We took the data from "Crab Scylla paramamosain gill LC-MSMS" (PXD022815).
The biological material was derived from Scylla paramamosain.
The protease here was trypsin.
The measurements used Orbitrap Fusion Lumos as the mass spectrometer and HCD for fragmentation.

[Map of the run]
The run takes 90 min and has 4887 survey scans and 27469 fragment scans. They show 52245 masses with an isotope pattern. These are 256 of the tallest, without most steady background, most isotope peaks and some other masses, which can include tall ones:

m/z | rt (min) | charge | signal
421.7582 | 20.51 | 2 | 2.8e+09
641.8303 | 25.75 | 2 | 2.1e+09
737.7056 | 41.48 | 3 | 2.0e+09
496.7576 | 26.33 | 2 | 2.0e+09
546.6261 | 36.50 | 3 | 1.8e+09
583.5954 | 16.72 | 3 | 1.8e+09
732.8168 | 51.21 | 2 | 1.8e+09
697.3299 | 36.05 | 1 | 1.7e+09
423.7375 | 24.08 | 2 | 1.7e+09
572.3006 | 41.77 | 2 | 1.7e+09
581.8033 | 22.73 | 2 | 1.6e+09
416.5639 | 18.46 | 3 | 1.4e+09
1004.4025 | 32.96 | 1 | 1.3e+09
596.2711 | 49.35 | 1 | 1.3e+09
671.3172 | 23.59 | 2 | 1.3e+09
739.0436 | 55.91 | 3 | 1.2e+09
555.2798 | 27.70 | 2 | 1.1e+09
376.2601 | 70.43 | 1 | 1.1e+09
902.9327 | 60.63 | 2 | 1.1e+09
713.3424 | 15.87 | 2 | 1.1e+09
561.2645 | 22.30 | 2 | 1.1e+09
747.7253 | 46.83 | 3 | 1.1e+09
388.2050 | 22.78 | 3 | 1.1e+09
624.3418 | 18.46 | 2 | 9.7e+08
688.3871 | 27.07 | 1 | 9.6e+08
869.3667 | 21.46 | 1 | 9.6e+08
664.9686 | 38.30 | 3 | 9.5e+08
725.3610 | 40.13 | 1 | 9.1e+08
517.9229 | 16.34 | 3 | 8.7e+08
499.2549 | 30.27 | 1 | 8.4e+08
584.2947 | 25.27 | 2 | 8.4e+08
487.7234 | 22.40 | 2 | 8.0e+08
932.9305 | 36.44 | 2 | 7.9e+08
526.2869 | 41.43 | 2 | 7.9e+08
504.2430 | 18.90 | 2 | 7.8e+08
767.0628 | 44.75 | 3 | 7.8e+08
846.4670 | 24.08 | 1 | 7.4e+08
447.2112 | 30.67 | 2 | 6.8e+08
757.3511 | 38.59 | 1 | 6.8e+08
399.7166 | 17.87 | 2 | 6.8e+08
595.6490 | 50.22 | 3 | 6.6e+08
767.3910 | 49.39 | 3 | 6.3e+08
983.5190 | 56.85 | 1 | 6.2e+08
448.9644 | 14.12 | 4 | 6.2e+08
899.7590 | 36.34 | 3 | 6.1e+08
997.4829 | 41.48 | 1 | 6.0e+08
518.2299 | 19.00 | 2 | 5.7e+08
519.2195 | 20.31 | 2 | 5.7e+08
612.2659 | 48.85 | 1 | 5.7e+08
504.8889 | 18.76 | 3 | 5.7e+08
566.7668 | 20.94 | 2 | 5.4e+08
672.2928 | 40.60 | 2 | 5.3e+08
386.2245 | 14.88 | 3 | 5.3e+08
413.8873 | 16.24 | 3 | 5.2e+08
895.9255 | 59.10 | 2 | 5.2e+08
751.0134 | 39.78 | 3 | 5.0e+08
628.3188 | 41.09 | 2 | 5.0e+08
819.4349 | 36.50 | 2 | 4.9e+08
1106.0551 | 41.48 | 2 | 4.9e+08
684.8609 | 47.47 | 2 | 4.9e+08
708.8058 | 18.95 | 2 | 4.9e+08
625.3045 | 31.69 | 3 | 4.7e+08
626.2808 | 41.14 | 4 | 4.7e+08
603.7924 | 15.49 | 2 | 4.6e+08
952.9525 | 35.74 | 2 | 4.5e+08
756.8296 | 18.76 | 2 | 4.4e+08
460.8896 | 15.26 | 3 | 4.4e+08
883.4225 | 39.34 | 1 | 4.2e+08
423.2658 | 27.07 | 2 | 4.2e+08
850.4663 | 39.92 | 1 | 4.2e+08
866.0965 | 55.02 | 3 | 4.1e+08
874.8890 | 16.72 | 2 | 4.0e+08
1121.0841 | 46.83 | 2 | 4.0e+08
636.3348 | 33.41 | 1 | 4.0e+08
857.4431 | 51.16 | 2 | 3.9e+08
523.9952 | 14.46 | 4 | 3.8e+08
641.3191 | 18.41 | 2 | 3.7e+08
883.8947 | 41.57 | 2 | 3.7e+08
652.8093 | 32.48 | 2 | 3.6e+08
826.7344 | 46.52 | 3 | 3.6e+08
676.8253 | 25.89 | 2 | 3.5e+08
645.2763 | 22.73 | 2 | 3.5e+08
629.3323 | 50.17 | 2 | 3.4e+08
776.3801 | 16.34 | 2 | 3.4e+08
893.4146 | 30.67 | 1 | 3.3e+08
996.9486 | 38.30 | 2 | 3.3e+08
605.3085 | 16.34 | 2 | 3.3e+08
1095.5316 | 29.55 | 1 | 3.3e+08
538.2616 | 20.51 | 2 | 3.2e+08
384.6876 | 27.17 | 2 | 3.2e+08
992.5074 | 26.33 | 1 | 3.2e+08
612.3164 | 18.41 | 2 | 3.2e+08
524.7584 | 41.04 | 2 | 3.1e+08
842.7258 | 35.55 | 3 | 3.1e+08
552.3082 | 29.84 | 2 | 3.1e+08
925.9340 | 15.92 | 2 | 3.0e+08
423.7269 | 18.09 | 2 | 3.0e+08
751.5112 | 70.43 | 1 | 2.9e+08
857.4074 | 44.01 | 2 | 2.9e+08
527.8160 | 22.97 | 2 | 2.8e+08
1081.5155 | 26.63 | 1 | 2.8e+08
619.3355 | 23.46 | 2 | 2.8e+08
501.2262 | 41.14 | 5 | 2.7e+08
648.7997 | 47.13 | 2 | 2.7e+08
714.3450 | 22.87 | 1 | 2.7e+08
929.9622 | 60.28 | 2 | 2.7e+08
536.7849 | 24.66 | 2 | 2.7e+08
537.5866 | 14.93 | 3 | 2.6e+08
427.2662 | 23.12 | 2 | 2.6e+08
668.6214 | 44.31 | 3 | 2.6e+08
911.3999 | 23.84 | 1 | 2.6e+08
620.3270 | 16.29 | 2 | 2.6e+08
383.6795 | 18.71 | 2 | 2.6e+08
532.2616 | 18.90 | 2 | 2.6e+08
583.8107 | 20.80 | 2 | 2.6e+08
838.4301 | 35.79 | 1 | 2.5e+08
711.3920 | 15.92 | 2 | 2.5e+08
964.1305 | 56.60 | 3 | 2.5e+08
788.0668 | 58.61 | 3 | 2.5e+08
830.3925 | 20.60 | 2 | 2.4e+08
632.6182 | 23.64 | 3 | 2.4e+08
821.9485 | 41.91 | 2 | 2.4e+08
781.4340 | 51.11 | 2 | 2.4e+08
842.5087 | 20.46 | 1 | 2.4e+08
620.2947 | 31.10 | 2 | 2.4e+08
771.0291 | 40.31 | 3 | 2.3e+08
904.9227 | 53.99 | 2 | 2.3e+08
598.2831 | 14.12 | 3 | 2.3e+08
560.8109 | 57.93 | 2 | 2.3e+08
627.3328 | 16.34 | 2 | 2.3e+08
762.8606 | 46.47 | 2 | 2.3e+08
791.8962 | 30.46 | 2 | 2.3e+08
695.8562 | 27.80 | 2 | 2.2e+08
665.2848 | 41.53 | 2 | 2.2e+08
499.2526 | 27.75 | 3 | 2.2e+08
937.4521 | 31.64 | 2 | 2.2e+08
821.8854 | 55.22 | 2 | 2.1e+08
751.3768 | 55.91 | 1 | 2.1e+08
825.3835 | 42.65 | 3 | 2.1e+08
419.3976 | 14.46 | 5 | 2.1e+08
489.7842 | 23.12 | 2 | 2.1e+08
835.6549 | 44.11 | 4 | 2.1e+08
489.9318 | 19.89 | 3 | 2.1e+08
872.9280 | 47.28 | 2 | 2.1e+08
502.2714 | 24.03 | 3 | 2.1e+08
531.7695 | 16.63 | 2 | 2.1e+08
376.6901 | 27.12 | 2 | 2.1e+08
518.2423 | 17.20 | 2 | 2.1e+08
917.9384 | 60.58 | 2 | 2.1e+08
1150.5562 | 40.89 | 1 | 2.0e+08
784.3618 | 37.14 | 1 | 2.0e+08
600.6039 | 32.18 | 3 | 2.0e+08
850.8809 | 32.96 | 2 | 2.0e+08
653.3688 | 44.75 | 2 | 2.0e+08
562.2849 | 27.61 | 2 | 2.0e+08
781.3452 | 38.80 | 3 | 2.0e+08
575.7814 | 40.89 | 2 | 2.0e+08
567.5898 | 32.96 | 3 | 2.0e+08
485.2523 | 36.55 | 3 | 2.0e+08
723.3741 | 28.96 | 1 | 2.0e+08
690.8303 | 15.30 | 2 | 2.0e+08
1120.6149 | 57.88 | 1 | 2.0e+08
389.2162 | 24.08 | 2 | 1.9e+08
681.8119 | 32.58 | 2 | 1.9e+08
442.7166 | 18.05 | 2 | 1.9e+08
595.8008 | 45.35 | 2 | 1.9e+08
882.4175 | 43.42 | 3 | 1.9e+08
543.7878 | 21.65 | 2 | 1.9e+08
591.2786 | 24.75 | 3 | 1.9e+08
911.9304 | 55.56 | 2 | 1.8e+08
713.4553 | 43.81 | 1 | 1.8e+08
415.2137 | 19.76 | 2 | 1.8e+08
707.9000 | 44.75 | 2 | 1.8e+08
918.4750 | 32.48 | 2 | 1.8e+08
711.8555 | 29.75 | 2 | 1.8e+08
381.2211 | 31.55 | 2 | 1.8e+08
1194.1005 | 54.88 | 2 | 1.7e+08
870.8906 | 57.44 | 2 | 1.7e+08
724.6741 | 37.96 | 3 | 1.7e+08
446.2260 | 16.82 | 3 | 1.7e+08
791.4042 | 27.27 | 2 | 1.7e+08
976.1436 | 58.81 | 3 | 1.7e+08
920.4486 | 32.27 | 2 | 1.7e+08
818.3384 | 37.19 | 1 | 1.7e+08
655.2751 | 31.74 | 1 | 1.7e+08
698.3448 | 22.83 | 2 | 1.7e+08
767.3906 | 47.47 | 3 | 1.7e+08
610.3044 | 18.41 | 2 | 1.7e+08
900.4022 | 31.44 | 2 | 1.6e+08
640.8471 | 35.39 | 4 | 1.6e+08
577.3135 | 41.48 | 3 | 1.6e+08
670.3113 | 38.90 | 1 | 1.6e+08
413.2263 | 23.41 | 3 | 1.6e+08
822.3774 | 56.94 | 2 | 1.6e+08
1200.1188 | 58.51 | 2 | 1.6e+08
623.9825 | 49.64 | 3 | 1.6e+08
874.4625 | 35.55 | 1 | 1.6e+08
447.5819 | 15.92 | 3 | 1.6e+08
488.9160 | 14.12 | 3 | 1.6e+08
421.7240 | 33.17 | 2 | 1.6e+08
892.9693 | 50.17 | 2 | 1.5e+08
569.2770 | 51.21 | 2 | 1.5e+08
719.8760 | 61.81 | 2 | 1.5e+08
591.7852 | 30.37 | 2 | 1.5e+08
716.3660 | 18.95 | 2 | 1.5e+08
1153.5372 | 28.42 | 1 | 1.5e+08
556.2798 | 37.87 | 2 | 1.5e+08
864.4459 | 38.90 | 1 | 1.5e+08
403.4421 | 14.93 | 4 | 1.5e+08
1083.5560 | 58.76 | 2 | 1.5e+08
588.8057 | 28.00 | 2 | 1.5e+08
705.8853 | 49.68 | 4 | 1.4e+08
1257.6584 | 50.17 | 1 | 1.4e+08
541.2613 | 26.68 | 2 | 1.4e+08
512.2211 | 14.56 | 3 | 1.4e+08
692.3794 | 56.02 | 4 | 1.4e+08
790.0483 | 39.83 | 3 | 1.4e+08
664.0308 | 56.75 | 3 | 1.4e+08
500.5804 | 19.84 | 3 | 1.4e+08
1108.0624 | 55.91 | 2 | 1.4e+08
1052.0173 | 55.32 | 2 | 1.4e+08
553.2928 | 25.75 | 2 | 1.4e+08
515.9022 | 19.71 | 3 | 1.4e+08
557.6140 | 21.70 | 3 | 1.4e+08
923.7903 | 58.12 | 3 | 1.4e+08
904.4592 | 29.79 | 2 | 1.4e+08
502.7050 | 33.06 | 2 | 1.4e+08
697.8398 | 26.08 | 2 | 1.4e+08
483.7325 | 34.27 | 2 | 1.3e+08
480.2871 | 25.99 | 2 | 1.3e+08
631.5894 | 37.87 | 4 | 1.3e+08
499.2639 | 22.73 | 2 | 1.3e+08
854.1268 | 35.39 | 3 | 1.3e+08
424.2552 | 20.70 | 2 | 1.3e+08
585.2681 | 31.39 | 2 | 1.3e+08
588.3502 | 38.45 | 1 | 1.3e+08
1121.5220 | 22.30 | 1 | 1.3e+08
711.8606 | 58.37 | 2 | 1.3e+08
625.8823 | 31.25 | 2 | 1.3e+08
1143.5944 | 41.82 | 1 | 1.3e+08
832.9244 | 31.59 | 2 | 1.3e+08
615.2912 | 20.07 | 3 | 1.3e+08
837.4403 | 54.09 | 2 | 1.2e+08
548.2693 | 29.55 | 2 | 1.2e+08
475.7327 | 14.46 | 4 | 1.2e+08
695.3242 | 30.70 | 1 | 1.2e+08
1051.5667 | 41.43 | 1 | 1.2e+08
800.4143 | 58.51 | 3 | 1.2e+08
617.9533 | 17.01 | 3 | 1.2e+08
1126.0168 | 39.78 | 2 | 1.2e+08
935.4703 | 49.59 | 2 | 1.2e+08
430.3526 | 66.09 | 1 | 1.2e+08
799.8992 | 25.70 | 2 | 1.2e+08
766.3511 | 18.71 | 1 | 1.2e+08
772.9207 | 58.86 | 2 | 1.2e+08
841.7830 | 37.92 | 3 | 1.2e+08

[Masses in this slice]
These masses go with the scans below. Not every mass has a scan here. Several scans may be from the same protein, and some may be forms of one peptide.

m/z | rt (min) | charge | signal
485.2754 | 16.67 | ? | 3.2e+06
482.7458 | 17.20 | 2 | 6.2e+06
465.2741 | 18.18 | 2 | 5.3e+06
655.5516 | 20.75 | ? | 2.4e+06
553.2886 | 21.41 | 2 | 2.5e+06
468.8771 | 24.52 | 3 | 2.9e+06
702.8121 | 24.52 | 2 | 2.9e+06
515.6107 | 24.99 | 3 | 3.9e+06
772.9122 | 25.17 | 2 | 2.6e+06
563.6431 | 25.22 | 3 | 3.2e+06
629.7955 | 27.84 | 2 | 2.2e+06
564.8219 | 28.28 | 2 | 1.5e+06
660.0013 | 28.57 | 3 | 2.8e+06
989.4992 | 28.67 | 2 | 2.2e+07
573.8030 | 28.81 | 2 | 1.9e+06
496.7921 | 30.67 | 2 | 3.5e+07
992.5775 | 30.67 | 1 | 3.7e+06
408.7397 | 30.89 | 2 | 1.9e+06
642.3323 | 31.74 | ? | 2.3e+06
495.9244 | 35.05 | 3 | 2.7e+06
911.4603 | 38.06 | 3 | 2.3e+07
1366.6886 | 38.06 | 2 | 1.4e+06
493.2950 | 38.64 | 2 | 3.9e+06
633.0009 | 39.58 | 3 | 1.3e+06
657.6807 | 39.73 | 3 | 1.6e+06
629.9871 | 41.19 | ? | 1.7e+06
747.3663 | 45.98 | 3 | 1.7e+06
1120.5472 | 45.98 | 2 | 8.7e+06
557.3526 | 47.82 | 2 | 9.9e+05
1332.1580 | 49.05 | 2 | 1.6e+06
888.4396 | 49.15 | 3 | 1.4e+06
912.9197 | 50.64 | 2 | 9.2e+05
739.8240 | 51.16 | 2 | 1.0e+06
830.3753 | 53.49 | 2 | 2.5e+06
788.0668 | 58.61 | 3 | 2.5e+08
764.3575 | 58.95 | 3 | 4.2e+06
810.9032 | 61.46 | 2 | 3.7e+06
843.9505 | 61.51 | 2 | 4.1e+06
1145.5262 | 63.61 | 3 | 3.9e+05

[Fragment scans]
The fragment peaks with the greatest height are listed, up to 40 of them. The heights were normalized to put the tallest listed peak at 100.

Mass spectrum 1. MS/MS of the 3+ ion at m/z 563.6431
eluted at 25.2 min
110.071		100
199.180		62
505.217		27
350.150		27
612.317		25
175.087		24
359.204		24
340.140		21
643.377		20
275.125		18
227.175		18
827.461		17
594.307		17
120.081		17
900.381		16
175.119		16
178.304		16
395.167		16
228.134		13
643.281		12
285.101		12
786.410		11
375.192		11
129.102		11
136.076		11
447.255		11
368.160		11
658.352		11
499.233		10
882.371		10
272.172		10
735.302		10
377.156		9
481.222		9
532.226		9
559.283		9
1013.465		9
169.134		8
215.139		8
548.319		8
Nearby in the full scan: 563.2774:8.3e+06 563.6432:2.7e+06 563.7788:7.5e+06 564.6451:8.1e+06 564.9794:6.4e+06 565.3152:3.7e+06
Ranked matches:
1) HM(ox)ITIHLPSPVTAQK, very high
Annotated peaks:
110.07 immonium H
129.10 y(1)-H2O
285.10 b(2)
375.19 b(6)++
447.26 y(4)
481.22 b(4)-H2O
499.23 b(4)
548.32 b(5)-CH4SO
594.31 b(5)-H2O
612.32 b(5)
643.38 y(6)
827.46 y(8)

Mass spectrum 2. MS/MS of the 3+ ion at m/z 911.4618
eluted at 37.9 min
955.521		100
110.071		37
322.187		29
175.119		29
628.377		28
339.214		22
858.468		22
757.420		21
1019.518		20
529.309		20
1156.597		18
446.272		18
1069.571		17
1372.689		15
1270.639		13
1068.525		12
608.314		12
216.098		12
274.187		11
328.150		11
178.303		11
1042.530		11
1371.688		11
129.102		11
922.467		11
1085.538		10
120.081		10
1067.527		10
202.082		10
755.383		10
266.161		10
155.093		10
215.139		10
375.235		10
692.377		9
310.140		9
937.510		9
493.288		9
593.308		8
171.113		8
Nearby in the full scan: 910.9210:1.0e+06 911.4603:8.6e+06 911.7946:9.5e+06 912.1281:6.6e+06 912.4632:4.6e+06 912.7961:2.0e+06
Ranked matches:
1) LAHK(carb)DFTATGVITNSNPTEVM(ox)ATVR, high
Annotated peaks:
110.07 immonium H
120.08 immonium F
175.12 y(1)
202.08 internal NS
215.14 internal IT
216.10 internal TN
274.19 y(2)
310.14 internal PTE-H2O
322.19 b(3)
328.15 internal PTE
375.24 y(3)
446.27 y(4)
493.29 b(4)
529.31 y(5)-CH4SO
593.31 y(5)
608.31 b(5)
628.38 y(6)-CH4SO
692.38 y(6)
755.38 b(6)
757.42 y(7)-CH4SO
858.47 y(8)-CH4SO
922.47 y(8)
955.52 y(9)-CH4SO
1019.52 y(9)
1067.53 b(10)-H2O
1068.53 b(10)-H2O iso1
1085.54 b(10)
1156.60 y(11)-CH4SO
1270.64 y(12)-CH4SO
1371.69 y(13)-CH4SO
1372.69 y(13)-CH4SO iso1

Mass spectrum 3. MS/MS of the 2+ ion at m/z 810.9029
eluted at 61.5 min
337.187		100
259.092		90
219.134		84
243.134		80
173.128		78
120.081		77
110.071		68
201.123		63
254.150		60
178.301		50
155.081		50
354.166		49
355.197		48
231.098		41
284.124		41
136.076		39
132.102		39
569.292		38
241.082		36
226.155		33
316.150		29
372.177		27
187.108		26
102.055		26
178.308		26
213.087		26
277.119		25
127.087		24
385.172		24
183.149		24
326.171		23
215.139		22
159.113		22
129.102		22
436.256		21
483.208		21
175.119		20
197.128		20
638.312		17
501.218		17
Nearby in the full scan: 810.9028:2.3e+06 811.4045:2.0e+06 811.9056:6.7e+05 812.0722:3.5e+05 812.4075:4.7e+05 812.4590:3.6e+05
Ranked matches:
1) EELEFPGVTVDSVSL, high
Annotated peaks:
102.06 a(1)
120.08 immonium F
132.10 y(1)
201.12 y(2)-H2O
219.13 y(2)
231.10 a(2)
241.08 b(2)-H2O
254.15 internal PGV
259.09 b(2)
316.15 internal TVD
354.17 b(3)-H2O
355.20 internal PGVT
372.18 b(3)
483.21 b(4)-H2O
501.22 b(4)
569.29 internal PGVTVD

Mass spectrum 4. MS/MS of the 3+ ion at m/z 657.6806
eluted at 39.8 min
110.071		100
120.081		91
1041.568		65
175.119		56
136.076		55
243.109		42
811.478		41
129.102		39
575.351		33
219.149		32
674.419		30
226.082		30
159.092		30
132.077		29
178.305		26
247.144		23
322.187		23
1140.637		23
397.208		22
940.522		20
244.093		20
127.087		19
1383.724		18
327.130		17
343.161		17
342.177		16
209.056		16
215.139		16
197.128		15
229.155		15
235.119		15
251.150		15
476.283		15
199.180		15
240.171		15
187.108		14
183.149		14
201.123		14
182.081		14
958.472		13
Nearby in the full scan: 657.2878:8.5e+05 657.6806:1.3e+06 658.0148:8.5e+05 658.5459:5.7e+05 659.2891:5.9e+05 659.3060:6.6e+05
Ranked matches:
1) NQVFVDQVTEHVVTVTR, very high
Annotated peaks:
110.07 immonium H
120.08 immonium F
175.12 y(1)
201.12 internal VT
219.15 internal VF-CO
226.08 b(2)-NH3
243.11 b(2)
244.09 internal DQ
247.14 internal VF
342.18 b(3)
343.16 internal VDQ
476.28 y(4)
575.35 y(5)
674.42 y(6)
811.48 y(7)
940.52 y(8)
1041.57 y(9)
1140.64 y(10)
1383.72 y(12)

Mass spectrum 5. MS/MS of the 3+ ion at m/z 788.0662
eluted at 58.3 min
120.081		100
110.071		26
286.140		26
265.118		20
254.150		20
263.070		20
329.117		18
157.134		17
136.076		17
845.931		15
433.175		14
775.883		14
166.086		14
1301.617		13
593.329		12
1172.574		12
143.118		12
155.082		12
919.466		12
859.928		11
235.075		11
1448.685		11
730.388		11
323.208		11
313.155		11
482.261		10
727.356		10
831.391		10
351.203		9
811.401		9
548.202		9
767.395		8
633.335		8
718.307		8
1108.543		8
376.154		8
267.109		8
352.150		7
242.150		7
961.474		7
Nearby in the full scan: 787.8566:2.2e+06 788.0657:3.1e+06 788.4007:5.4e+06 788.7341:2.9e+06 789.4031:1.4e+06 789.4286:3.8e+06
Ranked matches: none found

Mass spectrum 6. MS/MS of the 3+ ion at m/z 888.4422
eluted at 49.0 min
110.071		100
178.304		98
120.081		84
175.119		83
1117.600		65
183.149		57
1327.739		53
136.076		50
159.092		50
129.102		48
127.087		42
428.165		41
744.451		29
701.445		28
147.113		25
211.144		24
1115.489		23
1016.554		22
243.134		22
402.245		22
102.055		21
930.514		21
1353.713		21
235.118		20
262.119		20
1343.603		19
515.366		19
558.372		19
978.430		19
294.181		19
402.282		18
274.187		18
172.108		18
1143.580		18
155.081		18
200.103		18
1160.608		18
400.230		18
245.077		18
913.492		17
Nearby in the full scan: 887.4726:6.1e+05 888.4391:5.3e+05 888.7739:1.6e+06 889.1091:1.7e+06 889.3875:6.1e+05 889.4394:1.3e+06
Ranked matches: unknown

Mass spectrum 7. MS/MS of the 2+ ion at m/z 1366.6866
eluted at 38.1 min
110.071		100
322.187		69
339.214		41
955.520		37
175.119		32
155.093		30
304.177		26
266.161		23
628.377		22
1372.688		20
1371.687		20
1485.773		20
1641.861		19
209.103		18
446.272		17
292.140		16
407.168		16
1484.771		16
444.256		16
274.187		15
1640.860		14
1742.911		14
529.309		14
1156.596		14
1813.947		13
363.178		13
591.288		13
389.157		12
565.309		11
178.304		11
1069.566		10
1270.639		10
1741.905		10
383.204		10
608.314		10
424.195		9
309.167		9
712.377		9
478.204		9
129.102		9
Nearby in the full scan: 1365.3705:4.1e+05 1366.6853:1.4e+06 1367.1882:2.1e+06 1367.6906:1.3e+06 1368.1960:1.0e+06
The same neutral mass and time as scan 2, whose b(3), b(5), y(2) and y(4) are here too. So it is probably the same peptide, although on its own this scan gives no match.
Ranked matches: no reliable match

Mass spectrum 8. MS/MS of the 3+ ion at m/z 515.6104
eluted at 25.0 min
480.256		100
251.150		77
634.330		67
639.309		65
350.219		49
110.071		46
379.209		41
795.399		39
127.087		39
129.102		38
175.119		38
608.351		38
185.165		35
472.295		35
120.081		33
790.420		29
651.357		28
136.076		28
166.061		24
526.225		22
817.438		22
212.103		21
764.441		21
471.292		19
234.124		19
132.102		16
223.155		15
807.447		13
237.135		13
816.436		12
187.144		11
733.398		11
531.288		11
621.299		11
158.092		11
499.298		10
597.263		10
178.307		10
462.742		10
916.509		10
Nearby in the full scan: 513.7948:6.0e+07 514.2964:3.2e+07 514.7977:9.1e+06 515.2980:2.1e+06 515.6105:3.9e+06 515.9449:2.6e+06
Ranked matches:
1) IHVSSDVGVK(carb)TGFR, high
Annotated peaks:
110.07 immonium H
120.08 immonium F
158.09 y(1)-NH3
175.12 y(1)
223.16 a(2)
237.14 internal HV
251.15 b(2)
350.22 b(3)
379.21 y(3)
480.26 y(4)
621.30 b(6)-H2O
634.33 y(5)-NH3
639.31 b(6)
651.36 y(5)
733.40 y(6)-NH3
790.42 y(7)-NH3
795.40 b(8)
807.45 y(7)

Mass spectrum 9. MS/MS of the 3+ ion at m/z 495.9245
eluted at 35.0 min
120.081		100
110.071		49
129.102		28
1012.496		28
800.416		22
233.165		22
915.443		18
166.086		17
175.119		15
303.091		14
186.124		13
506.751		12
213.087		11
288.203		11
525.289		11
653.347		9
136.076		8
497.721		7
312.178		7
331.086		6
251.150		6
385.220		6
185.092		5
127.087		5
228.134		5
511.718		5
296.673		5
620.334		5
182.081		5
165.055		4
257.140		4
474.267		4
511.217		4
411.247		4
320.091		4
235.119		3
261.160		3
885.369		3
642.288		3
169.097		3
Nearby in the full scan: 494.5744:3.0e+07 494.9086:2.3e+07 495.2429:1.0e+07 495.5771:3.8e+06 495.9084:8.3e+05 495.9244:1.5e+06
Ranked matches:
1) FLGGVPDFQNVHR, very high
Annotated peaks:
110.07 immonium H
120.08 immonium F
175.12 y(1)
185.09 internal PD-CO
213.09 internal PD
228.13 internal LGG
233.17 a(2)
261.16 b(2)
312.18 y(2)
411.25 y(3)
474.27 b(5)
506.75 y(8)++
525.29 y(4)
653.35 y(5)
800.42 y(6)
915.44 y(7)
1012.50 y(8)

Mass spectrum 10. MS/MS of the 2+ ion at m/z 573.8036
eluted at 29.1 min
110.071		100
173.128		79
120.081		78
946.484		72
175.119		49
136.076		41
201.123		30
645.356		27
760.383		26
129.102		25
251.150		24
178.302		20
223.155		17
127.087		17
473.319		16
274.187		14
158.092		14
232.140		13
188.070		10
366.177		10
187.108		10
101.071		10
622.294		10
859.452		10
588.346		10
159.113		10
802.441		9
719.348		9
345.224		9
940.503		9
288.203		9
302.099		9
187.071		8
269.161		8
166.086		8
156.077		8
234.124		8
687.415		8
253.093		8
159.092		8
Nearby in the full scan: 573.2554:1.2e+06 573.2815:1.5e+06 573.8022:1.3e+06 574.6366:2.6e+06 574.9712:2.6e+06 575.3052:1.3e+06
Ranked matches:
1) TVSVDLEEVR, very high
Annotated peaks:
158.09 y(1)-NH3
173.13 a(2)
175.12 y(1)
201.12 b(2)
274.19 y(2)
645.36 y(5)
760.38 y(6)
859.45 y(7)
946.48 y(8)

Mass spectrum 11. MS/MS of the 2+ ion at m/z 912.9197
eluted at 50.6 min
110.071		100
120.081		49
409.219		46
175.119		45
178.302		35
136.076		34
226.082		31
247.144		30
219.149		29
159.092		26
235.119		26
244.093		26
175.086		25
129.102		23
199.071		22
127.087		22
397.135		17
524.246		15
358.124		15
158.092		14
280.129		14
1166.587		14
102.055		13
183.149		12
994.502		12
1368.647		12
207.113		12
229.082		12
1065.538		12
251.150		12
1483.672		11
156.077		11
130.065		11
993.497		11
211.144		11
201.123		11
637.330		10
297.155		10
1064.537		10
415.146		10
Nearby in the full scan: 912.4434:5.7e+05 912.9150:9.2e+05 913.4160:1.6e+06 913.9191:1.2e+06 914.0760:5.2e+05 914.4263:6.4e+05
Ranked matches:
1) ENVDSDTAEQVIDSFR, high
Annotated peaks:
102.06 a(1)
120.08 immonium F
158.09 y(1)-NH3
175.12 y(1)
226.08 b(2)-H2O
244.09 b(2)
409.22 y(3)
524.25 y(4)
637.33 y(5)
993.50 y(8)
994.50 y(8) iso1
1064.54 y(9)
1065.54 y(9) iso1

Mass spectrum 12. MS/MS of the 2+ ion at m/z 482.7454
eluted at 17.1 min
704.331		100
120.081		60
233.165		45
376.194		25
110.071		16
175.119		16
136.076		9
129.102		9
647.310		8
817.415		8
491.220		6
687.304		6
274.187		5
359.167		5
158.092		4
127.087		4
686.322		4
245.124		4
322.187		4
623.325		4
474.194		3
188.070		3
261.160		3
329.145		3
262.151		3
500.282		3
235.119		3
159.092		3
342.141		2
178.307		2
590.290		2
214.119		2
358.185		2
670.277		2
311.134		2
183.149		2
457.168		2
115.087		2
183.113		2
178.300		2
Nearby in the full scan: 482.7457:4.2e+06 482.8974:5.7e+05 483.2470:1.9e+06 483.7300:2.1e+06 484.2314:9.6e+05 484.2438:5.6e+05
Ranked matches:
1) FIGGVDNSR, very high
Annotated peaks:
120.08 immonium F
158.09 y(1)-NH3
175.12 y(1)
214.12 internal GGV
233.17 a(2)
245.12 y(2)-NH3
261.16 b(2)
262.15 y(2)
329.15 internal VDN
358.19 y(3)-H2O
359.17 y(3)-NH3
376.19 y(3)
474.19 y(4)-NH3
491.22 y(4)
590.29 y(5)
647.31 y(6)
687.30 y(7)-NH3
704.33 y(7)
817.42 y(8)

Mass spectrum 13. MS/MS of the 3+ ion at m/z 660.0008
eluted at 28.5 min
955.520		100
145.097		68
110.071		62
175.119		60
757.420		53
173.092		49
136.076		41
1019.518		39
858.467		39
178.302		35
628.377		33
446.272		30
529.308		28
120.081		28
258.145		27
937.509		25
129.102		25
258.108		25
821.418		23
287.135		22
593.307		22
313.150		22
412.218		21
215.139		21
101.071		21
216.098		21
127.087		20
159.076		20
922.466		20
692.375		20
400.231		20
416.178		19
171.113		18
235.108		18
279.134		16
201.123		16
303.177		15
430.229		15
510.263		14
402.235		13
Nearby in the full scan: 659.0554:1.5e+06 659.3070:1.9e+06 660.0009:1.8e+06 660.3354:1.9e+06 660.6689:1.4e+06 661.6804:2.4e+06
Compared with scan 2, the neutral mass is about 754.38 Da lighter. Recurring here: scan 2's y(1), y(4), y(5), y(6), y(8) and y(9).
Ranked matches:
1) TATGVITNSNPTEVM(ox)ATVR, very high
Annotated peaks:
145.10 a(2)
173.09 b(2)
175.12 y(1)
258.15 internal TGV
313.15 b(4)-H2O
402.24 a(5)
412.22 b(5)-H2O
430.23 b(5)
446.27 y(4)
510.26 y(9)++
529.31 y(5)-CH4SO
593.31 y(5)
628.38 y(6)-CH4SO
692.38 y(6)
757.42 y(7)-CH4SO
821.42 y(7)
858.47 y(8)-CH4SO
922.47 y(8)
955.52 y(9)-CH4SO
1019.52 y(9)

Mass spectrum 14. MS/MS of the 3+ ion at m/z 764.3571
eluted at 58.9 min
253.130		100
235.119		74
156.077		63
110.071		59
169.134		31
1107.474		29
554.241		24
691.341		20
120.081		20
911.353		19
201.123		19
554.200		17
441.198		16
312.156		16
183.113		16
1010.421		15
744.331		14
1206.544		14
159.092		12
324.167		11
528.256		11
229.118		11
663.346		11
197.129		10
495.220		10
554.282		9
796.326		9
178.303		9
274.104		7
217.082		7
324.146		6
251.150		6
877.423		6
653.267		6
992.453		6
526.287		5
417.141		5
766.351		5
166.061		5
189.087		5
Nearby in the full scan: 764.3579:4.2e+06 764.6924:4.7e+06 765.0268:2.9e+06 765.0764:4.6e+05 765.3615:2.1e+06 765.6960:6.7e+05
Ranked matches: no confident match

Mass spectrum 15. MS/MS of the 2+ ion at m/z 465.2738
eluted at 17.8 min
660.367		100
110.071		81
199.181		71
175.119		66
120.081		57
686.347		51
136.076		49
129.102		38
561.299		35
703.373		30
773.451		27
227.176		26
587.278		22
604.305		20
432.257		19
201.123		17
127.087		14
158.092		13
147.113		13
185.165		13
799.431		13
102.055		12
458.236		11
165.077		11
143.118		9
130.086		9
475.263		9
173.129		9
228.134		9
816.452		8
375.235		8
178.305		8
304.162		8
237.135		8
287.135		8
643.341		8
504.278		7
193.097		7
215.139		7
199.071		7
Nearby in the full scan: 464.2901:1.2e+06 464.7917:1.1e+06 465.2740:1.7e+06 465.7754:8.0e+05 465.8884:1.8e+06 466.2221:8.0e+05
Ranked matches:
1) LLVEK(carb)ER, high
Annotated peaks:
102.06 immonium E
158.09 y(1)-NH3
175.12 y(1)
199.18 a(2)
227.18 b(2)
287.14 y(2)-NH3
304.16 y(2)
458.24 y(3)-NH3
475.26 y(3)
587.28 y(4)-NH3
604.31 y(4)
686.35 y(5)-NH3
703.37 y(5)
799.43 y(6)-NH3
816.45 y(6)

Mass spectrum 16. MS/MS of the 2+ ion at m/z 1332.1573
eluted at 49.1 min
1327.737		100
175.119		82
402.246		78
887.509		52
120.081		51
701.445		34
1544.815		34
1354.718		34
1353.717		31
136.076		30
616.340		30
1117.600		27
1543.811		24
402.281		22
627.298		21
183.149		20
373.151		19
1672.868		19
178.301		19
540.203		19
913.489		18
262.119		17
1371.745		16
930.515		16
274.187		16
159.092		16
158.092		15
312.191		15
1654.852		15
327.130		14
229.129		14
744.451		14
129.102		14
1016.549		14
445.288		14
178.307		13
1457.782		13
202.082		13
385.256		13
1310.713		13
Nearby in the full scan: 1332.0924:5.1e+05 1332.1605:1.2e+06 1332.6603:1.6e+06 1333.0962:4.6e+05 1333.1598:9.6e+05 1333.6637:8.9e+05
Ranked matches: unidentified

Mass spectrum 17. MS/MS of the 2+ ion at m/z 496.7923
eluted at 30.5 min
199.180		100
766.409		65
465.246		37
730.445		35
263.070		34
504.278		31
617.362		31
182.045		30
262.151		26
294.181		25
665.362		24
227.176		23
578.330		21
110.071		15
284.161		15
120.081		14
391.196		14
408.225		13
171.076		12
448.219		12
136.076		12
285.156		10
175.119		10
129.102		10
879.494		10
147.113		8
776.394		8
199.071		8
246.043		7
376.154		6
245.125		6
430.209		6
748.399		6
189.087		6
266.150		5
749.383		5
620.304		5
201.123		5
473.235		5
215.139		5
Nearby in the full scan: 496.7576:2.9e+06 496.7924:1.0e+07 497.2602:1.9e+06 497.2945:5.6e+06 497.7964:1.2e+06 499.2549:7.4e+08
Ranked matches:
1) IITSLGNFK, very high
Annotated peaks:
120.08 immonium F
129.10 y(1)-H2O
147.11 y(1)
171.08 internal TS-H2O
189.09 internal TS
199.18 a(2)
201.12 internal SL
215.14 internal IT
227.18 b(2)
285.16 internal LGN
294.18 y(2)
391.20 y(3)-NH3
408.23 y(3)
448.22 y(4)-NH3
465.25 y(4)
578.33 y(5)
665.36 y(6)
748.40 y(7)-H2O
749.38 y(7)-NH3
766.41 y(7)
879.49 y(8)

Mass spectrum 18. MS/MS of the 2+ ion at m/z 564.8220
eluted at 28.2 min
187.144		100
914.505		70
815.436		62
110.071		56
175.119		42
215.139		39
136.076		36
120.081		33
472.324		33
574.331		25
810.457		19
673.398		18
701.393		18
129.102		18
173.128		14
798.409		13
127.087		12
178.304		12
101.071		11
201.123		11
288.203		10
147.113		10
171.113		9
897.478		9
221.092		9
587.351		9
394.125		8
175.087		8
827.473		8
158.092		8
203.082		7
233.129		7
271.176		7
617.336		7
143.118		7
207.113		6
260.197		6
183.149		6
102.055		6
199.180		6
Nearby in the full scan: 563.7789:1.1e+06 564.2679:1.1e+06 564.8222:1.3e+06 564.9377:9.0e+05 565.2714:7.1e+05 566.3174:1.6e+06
Ranked matches:
1) TLVNNDALLR, very high
Annotated peaks:
158.09 y(1)-NH3
175.12 y(1)
187.14 a(2)
215.14 b(2)
271.18 y(2)-NH3
288.20 y(2)
472.32 y(4)
587.35 y(5)
701.39 y(6)
798.41 y(7)-NH3
815.44 y(7)
897.48 y(8)-NH3
914.51 y(8)

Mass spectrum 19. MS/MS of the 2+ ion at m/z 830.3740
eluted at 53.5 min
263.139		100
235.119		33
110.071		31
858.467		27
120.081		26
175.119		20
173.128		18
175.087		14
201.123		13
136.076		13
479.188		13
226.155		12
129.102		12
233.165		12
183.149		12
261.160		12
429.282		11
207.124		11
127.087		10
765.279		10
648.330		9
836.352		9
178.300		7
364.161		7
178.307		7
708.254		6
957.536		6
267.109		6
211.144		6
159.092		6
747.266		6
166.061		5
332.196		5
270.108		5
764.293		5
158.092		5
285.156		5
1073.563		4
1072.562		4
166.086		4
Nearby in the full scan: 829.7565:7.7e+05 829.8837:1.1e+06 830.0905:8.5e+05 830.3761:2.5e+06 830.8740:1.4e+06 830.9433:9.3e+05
Ranked matches: unassigned

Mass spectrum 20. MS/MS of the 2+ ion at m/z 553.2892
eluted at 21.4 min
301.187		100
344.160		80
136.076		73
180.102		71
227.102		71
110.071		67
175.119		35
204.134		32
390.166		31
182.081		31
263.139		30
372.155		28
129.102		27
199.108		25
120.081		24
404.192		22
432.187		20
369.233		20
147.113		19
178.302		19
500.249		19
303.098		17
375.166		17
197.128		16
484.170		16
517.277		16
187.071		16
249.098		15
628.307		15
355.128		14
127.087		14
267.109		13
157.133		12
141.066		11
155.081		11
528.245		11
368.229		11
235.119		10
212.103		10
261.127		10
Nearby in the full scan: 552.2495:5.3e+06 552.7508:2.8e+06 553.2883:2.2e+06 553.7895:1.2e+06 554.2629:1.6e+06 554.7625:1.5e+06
Ranked matches:
1) IM(ox)GPNYIPGK, high
Annotated peaks:
129.10 y(1)-H2O
136.08 immonium Y
147.11 y(1)
197.13 b(2)-CH4SO
204.13 y(2)
261.13 b(2)
301.19 y(3)
375.17 internal PNY
432.19 internal GPNY
628.31 b(6)-CH4SO

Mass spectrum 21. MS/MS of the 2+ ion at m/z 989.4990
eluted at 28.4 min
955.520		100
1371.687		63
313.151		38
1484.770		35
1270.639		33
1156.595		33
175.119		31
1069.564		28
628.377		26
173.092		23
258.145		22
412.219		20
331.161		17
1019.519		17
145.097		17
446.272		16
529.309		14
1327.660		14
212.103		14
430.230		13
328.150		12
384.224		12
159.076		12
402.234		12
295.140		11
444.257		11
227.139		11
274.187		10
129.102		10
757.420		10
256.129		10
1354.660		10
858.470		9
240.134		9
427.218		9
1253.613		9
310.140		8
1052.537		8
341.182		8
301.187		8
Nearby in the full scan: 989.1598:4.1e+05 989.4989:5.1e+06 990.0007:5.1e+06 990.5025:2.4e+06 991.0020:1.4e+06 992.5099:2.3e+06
Same neutral mass as scan 13, at another charge and at about the same time. Shared peaks include scan 13's b(2), b(5), y(1), y(4) and y(9).
Ranked matches:
1) TATGVITNSNPTEVM(ox)ATVR, high
2) TATGVITNSNP(ox)TEVMATVR, very low
Positional isomers that this scan does not fully resolve.
Annotated peaks under the best match:
145.10 a(2)
173.09 b(2)
175.12 y(1)
240.13 internal TGV-H2O
256.13 b(3)-H2O
258.15 internal TGV
274.19 y(2)
310.14 internal PTE-H2O
313.15 b(4)-H2O
328.15 internal PTE
331.16 b(4)
402.23 a(5)
412.22 b(5)-H2O
427.22 internal PTEV
430.23 b(5)
446.27 y(4)
529.31 y(5)-CH4SO
628.38 y(6)-CH4SO
757.42 y(7)-CH4SO
858.47 y(8)-CH4SO
955.52 y(9)-CH4SO
1019.52 y(9)
1069.56 y(10)-CH4SO
1156.60 y(11)-CH4SO
1270.64 y(12)-CH4SO
1371.69 y(13)-CH4SO
1484.77 y(14)-CH4SO

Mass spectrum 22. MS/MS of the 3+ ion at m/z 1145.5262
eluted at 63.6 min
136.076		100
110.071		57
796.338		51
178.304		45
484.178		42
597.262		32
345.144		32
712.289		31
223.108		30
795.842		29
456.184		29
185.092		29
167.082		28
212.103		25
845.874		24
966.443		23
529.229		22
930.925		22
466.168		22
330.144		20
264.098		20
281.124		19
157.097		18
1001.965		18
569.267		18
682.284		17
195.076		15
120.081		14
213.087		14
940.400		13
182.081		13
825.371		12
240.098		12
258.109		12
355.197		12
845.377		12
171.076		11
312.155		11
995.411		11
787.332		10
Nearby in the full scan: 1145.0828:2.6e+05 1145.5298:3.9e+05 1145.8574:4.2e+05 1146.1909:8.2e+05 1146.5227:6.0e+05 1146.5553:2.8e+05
Ranked matches: no confident match

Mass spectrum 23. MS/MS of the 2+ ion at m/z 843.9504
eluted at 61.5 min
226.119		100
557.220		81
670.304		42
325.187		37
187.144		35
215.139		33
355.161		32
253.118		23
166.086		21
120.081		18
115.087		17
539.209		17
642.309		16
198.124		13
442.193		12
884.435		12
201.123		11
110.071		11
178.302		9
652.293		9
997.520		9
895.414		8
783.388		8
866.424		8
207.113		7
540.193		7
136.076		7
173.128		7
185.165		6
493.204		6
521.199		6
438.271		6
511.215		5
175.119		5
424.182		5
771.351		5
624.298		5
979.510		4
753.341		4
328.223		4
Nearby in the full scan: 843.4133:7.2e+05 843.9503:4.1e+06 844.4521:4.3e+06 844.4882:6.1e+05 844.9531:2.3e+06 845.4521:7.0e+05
Ranked matches:
1) TLLPQESDIPQVISF, high
Annotated peaks:
120.08 immonium F
166.09 y(1)
187.14 a(2)
215.14 b(2)
253.12 y(2)
325.19 internal PQV
328.22 b(3)
355.16 internal PQE
438.27 internal IPQV
442.19 internal PQES
557.22 internal PQESD
670.30 internal PQESDI
866.42 b(8)-H2O
884.44 b(8)
979.51 b(9)-H2O
997.52 b(9)

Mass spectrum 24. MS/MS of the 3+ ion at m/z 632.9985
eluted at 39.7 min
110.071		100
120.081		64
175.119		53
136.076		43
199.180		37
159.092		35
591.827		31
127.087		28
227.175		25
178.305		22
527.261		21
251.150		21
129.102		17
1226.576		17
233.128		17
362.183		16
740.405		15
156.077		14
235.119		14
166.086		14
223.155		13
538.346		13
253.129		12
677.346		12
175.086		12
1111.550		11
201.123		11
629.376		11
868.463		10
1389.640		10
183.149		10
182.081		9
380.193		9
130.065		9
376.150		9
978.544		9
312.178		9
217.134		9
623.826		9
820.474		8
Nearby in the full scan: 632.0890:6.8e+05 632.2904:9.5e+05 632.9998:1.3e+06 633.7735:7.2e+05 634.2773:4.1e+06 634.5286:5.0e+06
Ranked matches:
1) IILAPYDNEQSDLLHR, very high
Annotated peaks:
110.07 immonium H
136.08 immonium Y
175.12 y(1)
199.18 a(2)
223.16 internal LH-CO
227.18 b(2)
251.15 internal LH
312.18 y(2)
376.15 internal PYD
538.35 y(4)
740.41 y(6)
868.46 y(7)
1111.55 y(9)
1226.58 y(10)
1389.64 y(11)

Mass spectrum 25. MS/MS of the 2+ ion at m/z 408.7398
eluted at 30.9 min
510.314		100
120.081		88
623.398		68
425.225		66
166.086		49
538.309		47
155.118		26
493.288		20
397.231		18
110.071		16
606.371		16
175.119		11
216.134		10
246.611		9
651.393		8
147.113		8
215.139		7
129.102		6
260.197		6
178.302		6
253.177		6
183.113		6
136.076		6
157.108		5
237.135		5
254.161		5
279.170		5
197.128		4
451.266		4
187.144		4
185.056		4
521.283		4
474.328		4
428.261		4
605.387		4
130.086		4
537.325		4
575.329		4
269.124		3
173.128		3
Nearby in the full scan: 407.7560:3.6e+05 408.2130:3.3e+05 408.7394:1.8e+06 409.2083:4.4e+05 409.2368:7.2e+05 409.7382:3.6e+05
Ranked matches:
1) RPNGLLF, high
Annotated peaks:
120.08 immonium F
166.09 y(1)
237.14 b(2)-NH3
254.16 b(2)
269.12 internal PNG
279.17 y(2)
397.23 a(4)
425.23 b(4)
510.31 a(5)
521.28 b(5)-NH3
538.31 b(5)
623.40 a(6)
651.39 b(6)

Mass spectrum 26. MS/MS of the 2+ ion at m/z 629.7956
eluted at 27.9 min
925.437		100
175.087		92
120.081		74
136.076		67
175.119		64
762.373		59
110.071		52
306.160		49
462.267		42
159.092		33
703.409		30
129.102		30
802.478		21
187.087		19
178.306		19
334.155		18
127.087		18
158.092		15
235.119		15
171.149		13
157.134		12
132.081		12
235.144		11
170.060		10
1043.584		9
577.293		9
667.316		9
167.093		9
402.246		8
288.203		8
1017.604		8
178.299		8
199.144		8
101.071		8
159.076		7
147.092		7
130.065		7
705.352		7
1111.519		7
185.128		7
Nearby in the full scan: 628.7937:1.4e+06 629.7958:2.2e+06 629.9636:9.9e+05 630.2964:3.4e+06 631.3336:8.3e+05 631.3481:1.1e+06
Ranked matches:
1) FWYGQDSTVR, very high
Annotated peaks:
101.07 immonium Q
120.08 immonium F
136.08 immonium Y
158.09 y(1)-NH3
159.09 immonium W
175.12 y(1)
306.16 a(2)
334.16 b(2)
462.27 y(4)
577.29 y(5)
705.35 y(6)
762.37 y(7)
925.44 y(8)
1111.52 y(9)

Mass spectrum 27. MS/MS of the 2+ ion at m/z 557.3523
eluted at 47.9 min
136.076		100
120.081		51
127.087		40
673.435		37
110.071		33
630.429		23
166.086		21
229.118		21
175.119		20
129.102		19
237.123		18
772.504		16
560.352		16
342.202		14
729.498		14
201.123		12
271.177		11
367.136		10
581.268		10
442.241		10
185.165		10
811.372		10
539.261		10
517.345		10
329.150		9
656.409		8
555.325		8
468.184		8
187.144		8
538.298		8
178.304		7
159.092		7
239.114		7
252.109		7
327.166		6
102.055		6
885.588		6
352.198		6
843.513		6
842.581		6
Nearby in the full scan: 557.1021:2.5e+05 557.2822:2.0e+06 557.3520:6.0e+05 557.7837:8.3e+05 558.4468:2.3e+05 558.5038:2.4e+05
Ranked matches:
1) LDLVITK(carb)LR, high
Annotated peaks:
175.12 y(1)
201.12 a(2)
229.12 b(2)
271.18 y(2)-NH3
342.20 b(3)
560.35 y(4)
656.41 y(5)-NH3
673.44 y(5)
772.50 y(6)
885.59 y(7)

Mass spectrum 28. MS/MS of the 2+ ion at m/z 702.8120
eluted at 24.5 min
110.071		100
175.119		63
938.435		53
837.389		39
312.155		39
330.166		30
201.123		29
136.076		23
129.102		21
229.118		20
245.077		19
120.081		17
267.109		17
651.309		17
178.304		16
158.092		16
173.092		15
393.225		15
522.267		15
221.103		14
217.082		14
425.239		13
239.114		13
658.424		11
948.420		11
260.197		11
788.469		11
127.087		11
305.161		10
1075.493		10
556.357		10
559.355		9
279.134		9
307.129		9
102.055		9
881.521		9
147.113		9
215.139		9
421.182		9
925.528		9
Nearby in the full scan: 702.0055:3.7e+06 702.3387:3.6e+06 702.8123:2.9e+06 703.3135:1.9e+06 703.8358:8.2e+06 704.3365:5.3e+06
Ranked matches:
1) EAEHTWEEAFR, very high
Annotated peaks:
102.06 a(1)
110.07 immonium H
120.08 immonium F
158.09 y(1)-NH3
173.09 a(2)
175.12 y(1)
221.10 internal HT-H2O
239.11 internal HT
267.11 internal EH
305.16 y(2)-NH3
393.23 y(3)
522.27 y(4)
651.31 y(5)
837.39 y(6)
938.44 y(7)
1075.49 y(8)

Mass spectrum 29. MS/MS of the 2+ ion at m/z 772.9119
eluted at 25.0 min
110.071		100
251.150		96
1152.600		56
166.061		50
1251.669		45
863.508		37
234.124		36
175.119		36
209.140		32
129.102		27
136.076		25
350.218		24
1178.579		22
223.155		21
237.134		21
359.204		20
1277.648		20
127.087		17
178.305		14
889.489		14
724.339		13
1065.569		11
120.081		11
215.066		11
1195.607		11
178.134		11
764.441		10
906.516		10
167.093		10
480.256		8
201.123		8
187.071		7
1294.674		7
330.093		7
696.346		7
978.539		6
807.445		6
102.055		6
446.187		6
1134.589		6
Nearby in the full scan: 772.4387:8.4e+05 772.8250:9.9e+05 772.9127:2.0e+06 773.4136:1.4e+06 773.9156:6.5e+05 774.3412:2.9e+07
Same neutral mass and time as scan 8, whose b(2), b(3), y(4) and y(7) are here too. So this is probably the same peptide, although on its own this scan gives no match.
Ranked matches: none found

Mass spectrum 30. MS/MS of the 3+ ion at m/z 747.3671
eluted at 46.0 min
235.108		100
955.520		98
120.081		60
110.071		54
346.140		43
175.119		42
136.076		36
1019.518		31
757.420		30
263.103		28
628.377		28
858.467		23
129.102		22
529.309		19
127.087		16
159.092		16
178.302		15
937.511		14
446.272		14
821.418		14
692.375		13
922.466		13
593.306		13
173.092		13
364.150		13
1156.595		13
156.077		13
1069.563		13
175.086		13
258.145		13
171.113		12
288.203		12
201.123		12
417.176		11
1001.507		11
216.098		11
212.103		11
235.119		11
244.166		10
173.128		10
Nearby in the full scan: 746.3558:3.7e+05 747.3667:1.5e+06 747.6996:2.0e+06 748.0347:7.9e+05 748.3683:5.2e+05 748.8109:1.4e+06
Compared with scan 21, this peptide measures about 262.10 Da heavier. The peaks in common include scan 21's y(1), y(4) and y(9).
Ranked matches:
1) DFTATGVITNSNPTEVM(ox)ATVR, high
Annotated peaks:
120.08 immonium F
173.09 internal TA
173.13 internal TV-CO
175.12 y(1)
201.12 internal TV
212.10 internal NP
216.10 internal TN
235.11 a(2)
258.15 internal TGV
263.10 b(2)
346.14 b(3)-H2O
364.15 b(3)
417.18 b(4)-H2O
446.27 y(4)
529.31 y(5)-CH4SO
593.31 y(5)
628.38 y(6)-CH4SO
692.38 y(6)
757.42 y(7)-CH4SO
821.42 y(7)
858.47 y(8)-CH4SO
922.47 y(8)
955.52 y(9)-CH4SO
1001.51 y(9)-H2O
1019.52 y(9)
1069.56 y(10)-CH4SO
1156.60 y(11)-CH4SO

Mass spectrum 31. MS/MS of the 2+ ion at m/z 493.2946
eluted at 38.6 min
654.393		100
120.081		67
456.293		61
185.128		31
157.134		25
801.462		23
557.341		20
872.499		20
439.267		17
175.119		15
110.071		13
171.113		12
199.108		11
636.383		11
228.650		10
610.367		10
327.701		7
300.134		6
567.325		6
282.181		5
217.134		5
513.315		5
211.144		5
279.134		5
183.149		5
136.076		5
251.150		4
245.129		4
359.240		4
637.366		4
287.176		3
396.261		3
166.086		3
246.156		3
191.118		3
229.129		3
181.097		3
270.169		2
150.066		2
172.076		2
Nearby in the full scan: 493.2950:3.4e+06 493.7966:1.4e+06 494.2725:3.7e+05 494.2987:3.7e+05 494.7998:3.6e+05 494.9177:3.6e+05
Ranked matches:
1) IAFPTPLAR, very high
Annotated peaks:
120.08 immonium F
157.13 a(2)
171.11 internal PT-CO
175.12 y(1)
181.10 internal PT-H2O
183.15 internal PL-CO
185.13 b(2)
199.11 internal PT
211.14 internal PL
217.13 internal FP-CO
228.65 y(4)++
229.13 y(2)-NH3
245.13 internal FP
246.16 y(2)
270.17 y(5)-H2O++
282.18 internal PLA
327.70 y(6)++
359.24 y(3)
439.27 y(4)-NH3
456.29 y(4)
557.34 y(5)
636.38 y(6)-H2O
637.37 y(6)-NH3
654.39 y(6)
801.46 y(7)
872.50 y(8)

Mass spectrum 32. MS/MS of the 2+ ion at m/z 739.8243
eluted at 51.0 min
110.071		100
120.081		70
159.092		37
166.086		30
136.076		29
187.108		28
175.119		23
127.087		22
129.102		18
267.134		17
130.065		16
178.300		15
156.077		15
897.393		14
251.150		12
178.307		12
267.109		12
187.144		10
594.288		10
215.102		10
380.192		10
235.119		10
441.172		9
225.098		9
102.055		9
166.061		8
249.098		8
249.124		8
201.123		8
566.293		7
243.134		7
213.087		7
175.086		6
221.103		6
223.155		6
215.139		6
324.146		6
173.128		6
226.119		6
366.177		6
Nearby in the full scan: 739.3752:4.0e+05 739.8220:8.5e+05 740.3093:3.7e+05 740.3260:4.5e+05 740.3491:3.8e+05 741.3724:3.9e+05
Ranked matches: unidentified

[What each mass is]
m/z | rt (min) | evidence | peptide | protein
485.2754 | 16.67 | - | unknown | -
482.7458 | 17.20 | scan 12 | FIGGVDNSR | Basement membrane-specific heparan sulfate proteoglycan core protein (A0AAW0UMJ9)
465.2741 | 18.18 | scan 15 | LLVEK(carb)ER | HSP90
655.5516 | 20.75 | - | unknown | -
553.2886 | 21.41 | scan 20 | IM(ox)GPNYIPGK | Tr-type G domain-containing protein (A0AAW0T569)
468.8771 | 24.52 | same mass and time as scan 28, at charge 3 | EAEHTWEEAFR | Uncharacterized protein (A0AAW0SNL7)
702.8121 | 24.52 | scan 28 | EAEHTWEEAFR | Uncharacterized protein (A0AAW0SNL7)
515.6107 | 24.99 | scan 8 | IHVSSDVGVK(carb)TGFR | Basement membrane-specific heparan sulfate proteoglycan core protein (A0AAW0UMJ9)
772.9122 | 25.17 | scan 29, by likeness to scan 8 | IHVSSDVGVK(carb)TGFR | Basement membrane-specific heparan sulfate proteoglycan core protein (A0AAW0UMJ9)
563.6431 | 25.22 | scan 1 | HM(ox)ITIHLPSPVTAQK | Tr-type G domain-containing protein (A0AAW0T569)
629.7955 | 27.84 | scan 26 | FWYGQDSTVR | Basement membrane-specific heparan sulfate proteoglycan core protein (A0AAW0UMJ9)
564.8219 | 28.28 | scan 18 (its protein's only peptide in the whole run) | TLVNNDALLR | F-actin-capping protein subunit alpha (A0AAW0V3D4) (rests on one peptide)
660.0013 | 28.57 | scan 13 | TATGVITNSNPTEVM(ox)ATVR | Tyrosinase copper-binding domain-containing protein (A0AAW0T3R8)
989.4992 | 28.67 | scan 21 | TATGVITNSNPTEVM(ox)ATVR (site uncertain) | Tyrosinase copper-binding domain-containing protein (A0AAW0T3R8)
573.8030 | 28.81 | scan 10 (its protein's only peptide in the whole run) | TVSVDLEEVR | Alpha-2-macroglobulin-like (A0AAW0UMV8) (rests on one peptide)
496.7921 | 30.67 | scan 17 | IITSLGNFK | Tyrosinase copper-binding domain-containing protein (A0AAW0T3R8)
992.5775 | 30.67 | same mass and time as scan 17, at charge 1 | IITSLGNFK | Tyrosinase copper-binding domain-containing protein (A0AAW0T3R8)
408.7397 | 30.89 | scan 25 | RPNGLLF | Basement membrane-specific heparan sulfate proteoglycan core protein (A0AAW0UMJ9)
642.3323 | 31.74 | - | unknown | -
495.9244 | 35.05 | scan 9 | FLGGVPDFQNVHR | Basement membrane-specific heparan sulfate proteoglycan core protein (A0AAW0UMJ9)
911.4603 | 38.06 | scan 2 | LAHK(carb)DFTATGVITNSNPTEVM(ox)ATVR | Tyrosinase copper-binding domain-containing protein (A0AAW0T3R8)
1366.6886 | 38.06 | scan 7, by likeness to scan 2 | LAHK(carb)DFTATGVITNSNPTEVM(ox)ATVR | Tyrosinase copper-binding domain-containing protein (A0AAW0T3R8)
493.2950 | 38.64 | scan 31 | IAFPTPLAR | Basement membrane-specific heparan sulfate proteoglycan core protein (A0AAW0UMJ9)
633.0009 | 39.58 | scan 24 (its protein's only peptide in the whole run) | IILAPYDNEQSDLLHR | PCI domain-containing protein (A0AAW0T6E4) (rests on one peptide)
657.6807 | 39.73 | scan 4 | NQVFVDQVTEHVVTVTR | Glycogen debranching enzyme (A0AAW0SGA8)
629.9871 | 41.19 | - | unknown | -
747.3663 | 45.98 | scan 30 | DFTATGVITNSNPTEVM(ox)ATVR | Tyrosinase copper-binding domain-containing protein (A0AAW0T3R8)
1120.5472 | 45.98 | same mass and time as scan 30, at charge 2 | DFTATGVITNSNPTEVM(ox)ATVR | Tyrosinase copper-binding domain-containing protein (A0AAW0T3R8)
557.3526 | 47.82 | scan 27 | LDLVITK(carb)LR | Uncharacterized protein (A0AAW0SNL7)
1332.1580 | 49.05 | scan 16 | unknown | -
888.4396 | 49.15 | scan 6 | unknown | -
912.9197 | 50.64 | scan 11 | ENVDSDTAEQVIDSFR | F-actin cross-linking protein (A0AAW0TKR8)
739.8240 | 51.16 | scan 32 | unknown | -
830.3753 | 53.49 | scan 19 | unknown | -
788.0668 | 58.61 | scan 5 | unknown | -
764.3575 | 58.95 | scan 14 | unknown | -
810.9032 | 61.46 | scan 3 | EELEFPGVTVDSVSL | Tyrosinase copper-binding domain-containing protein (A0AAW0T3R8)
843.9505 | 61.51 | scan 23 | TLLPQESDIPQVISF | Basement membrane-specific heparan sulfate proteoglycan core protein (A0AAW0UMJ9)
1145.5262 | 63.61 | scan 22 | unknown | -

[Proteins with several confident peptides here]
- Scans 1 and 20: 2 peptides of Tr-type G domain-containing protein (O3P69_015347, A0AAW0T569). These scans cover residues 338-352 and 415-424 of its 846 residues.
- Scans 2, 3, 13, 17, 21 and 30: 5 peptides of Tyrosinase copper-binding domain-containing protein (O3P69_015327, A0AAW0T3R8). These scans cover residues 427-441, 478-502 and 656-664 of its 677 residues.
- Scans 8, 9, 12, 23, 25, 26 and 31: 7 peptides of Basement membrane-specific heparan sulfate proteoglycan core protein (O3P69_003490, A0AAW0UMJ9). These scans cover residues 2150-2162, 2290-2298, 2403-2425, 2557-2571 and 2577-2592 of its 2735 residues.
- Scans 27 and 28: 2 peptides of Uncharacterized protein (O3P69_009997, A0AAW0SNL7). These scans cover residues 86-94 and 546-556 of its 914 residues.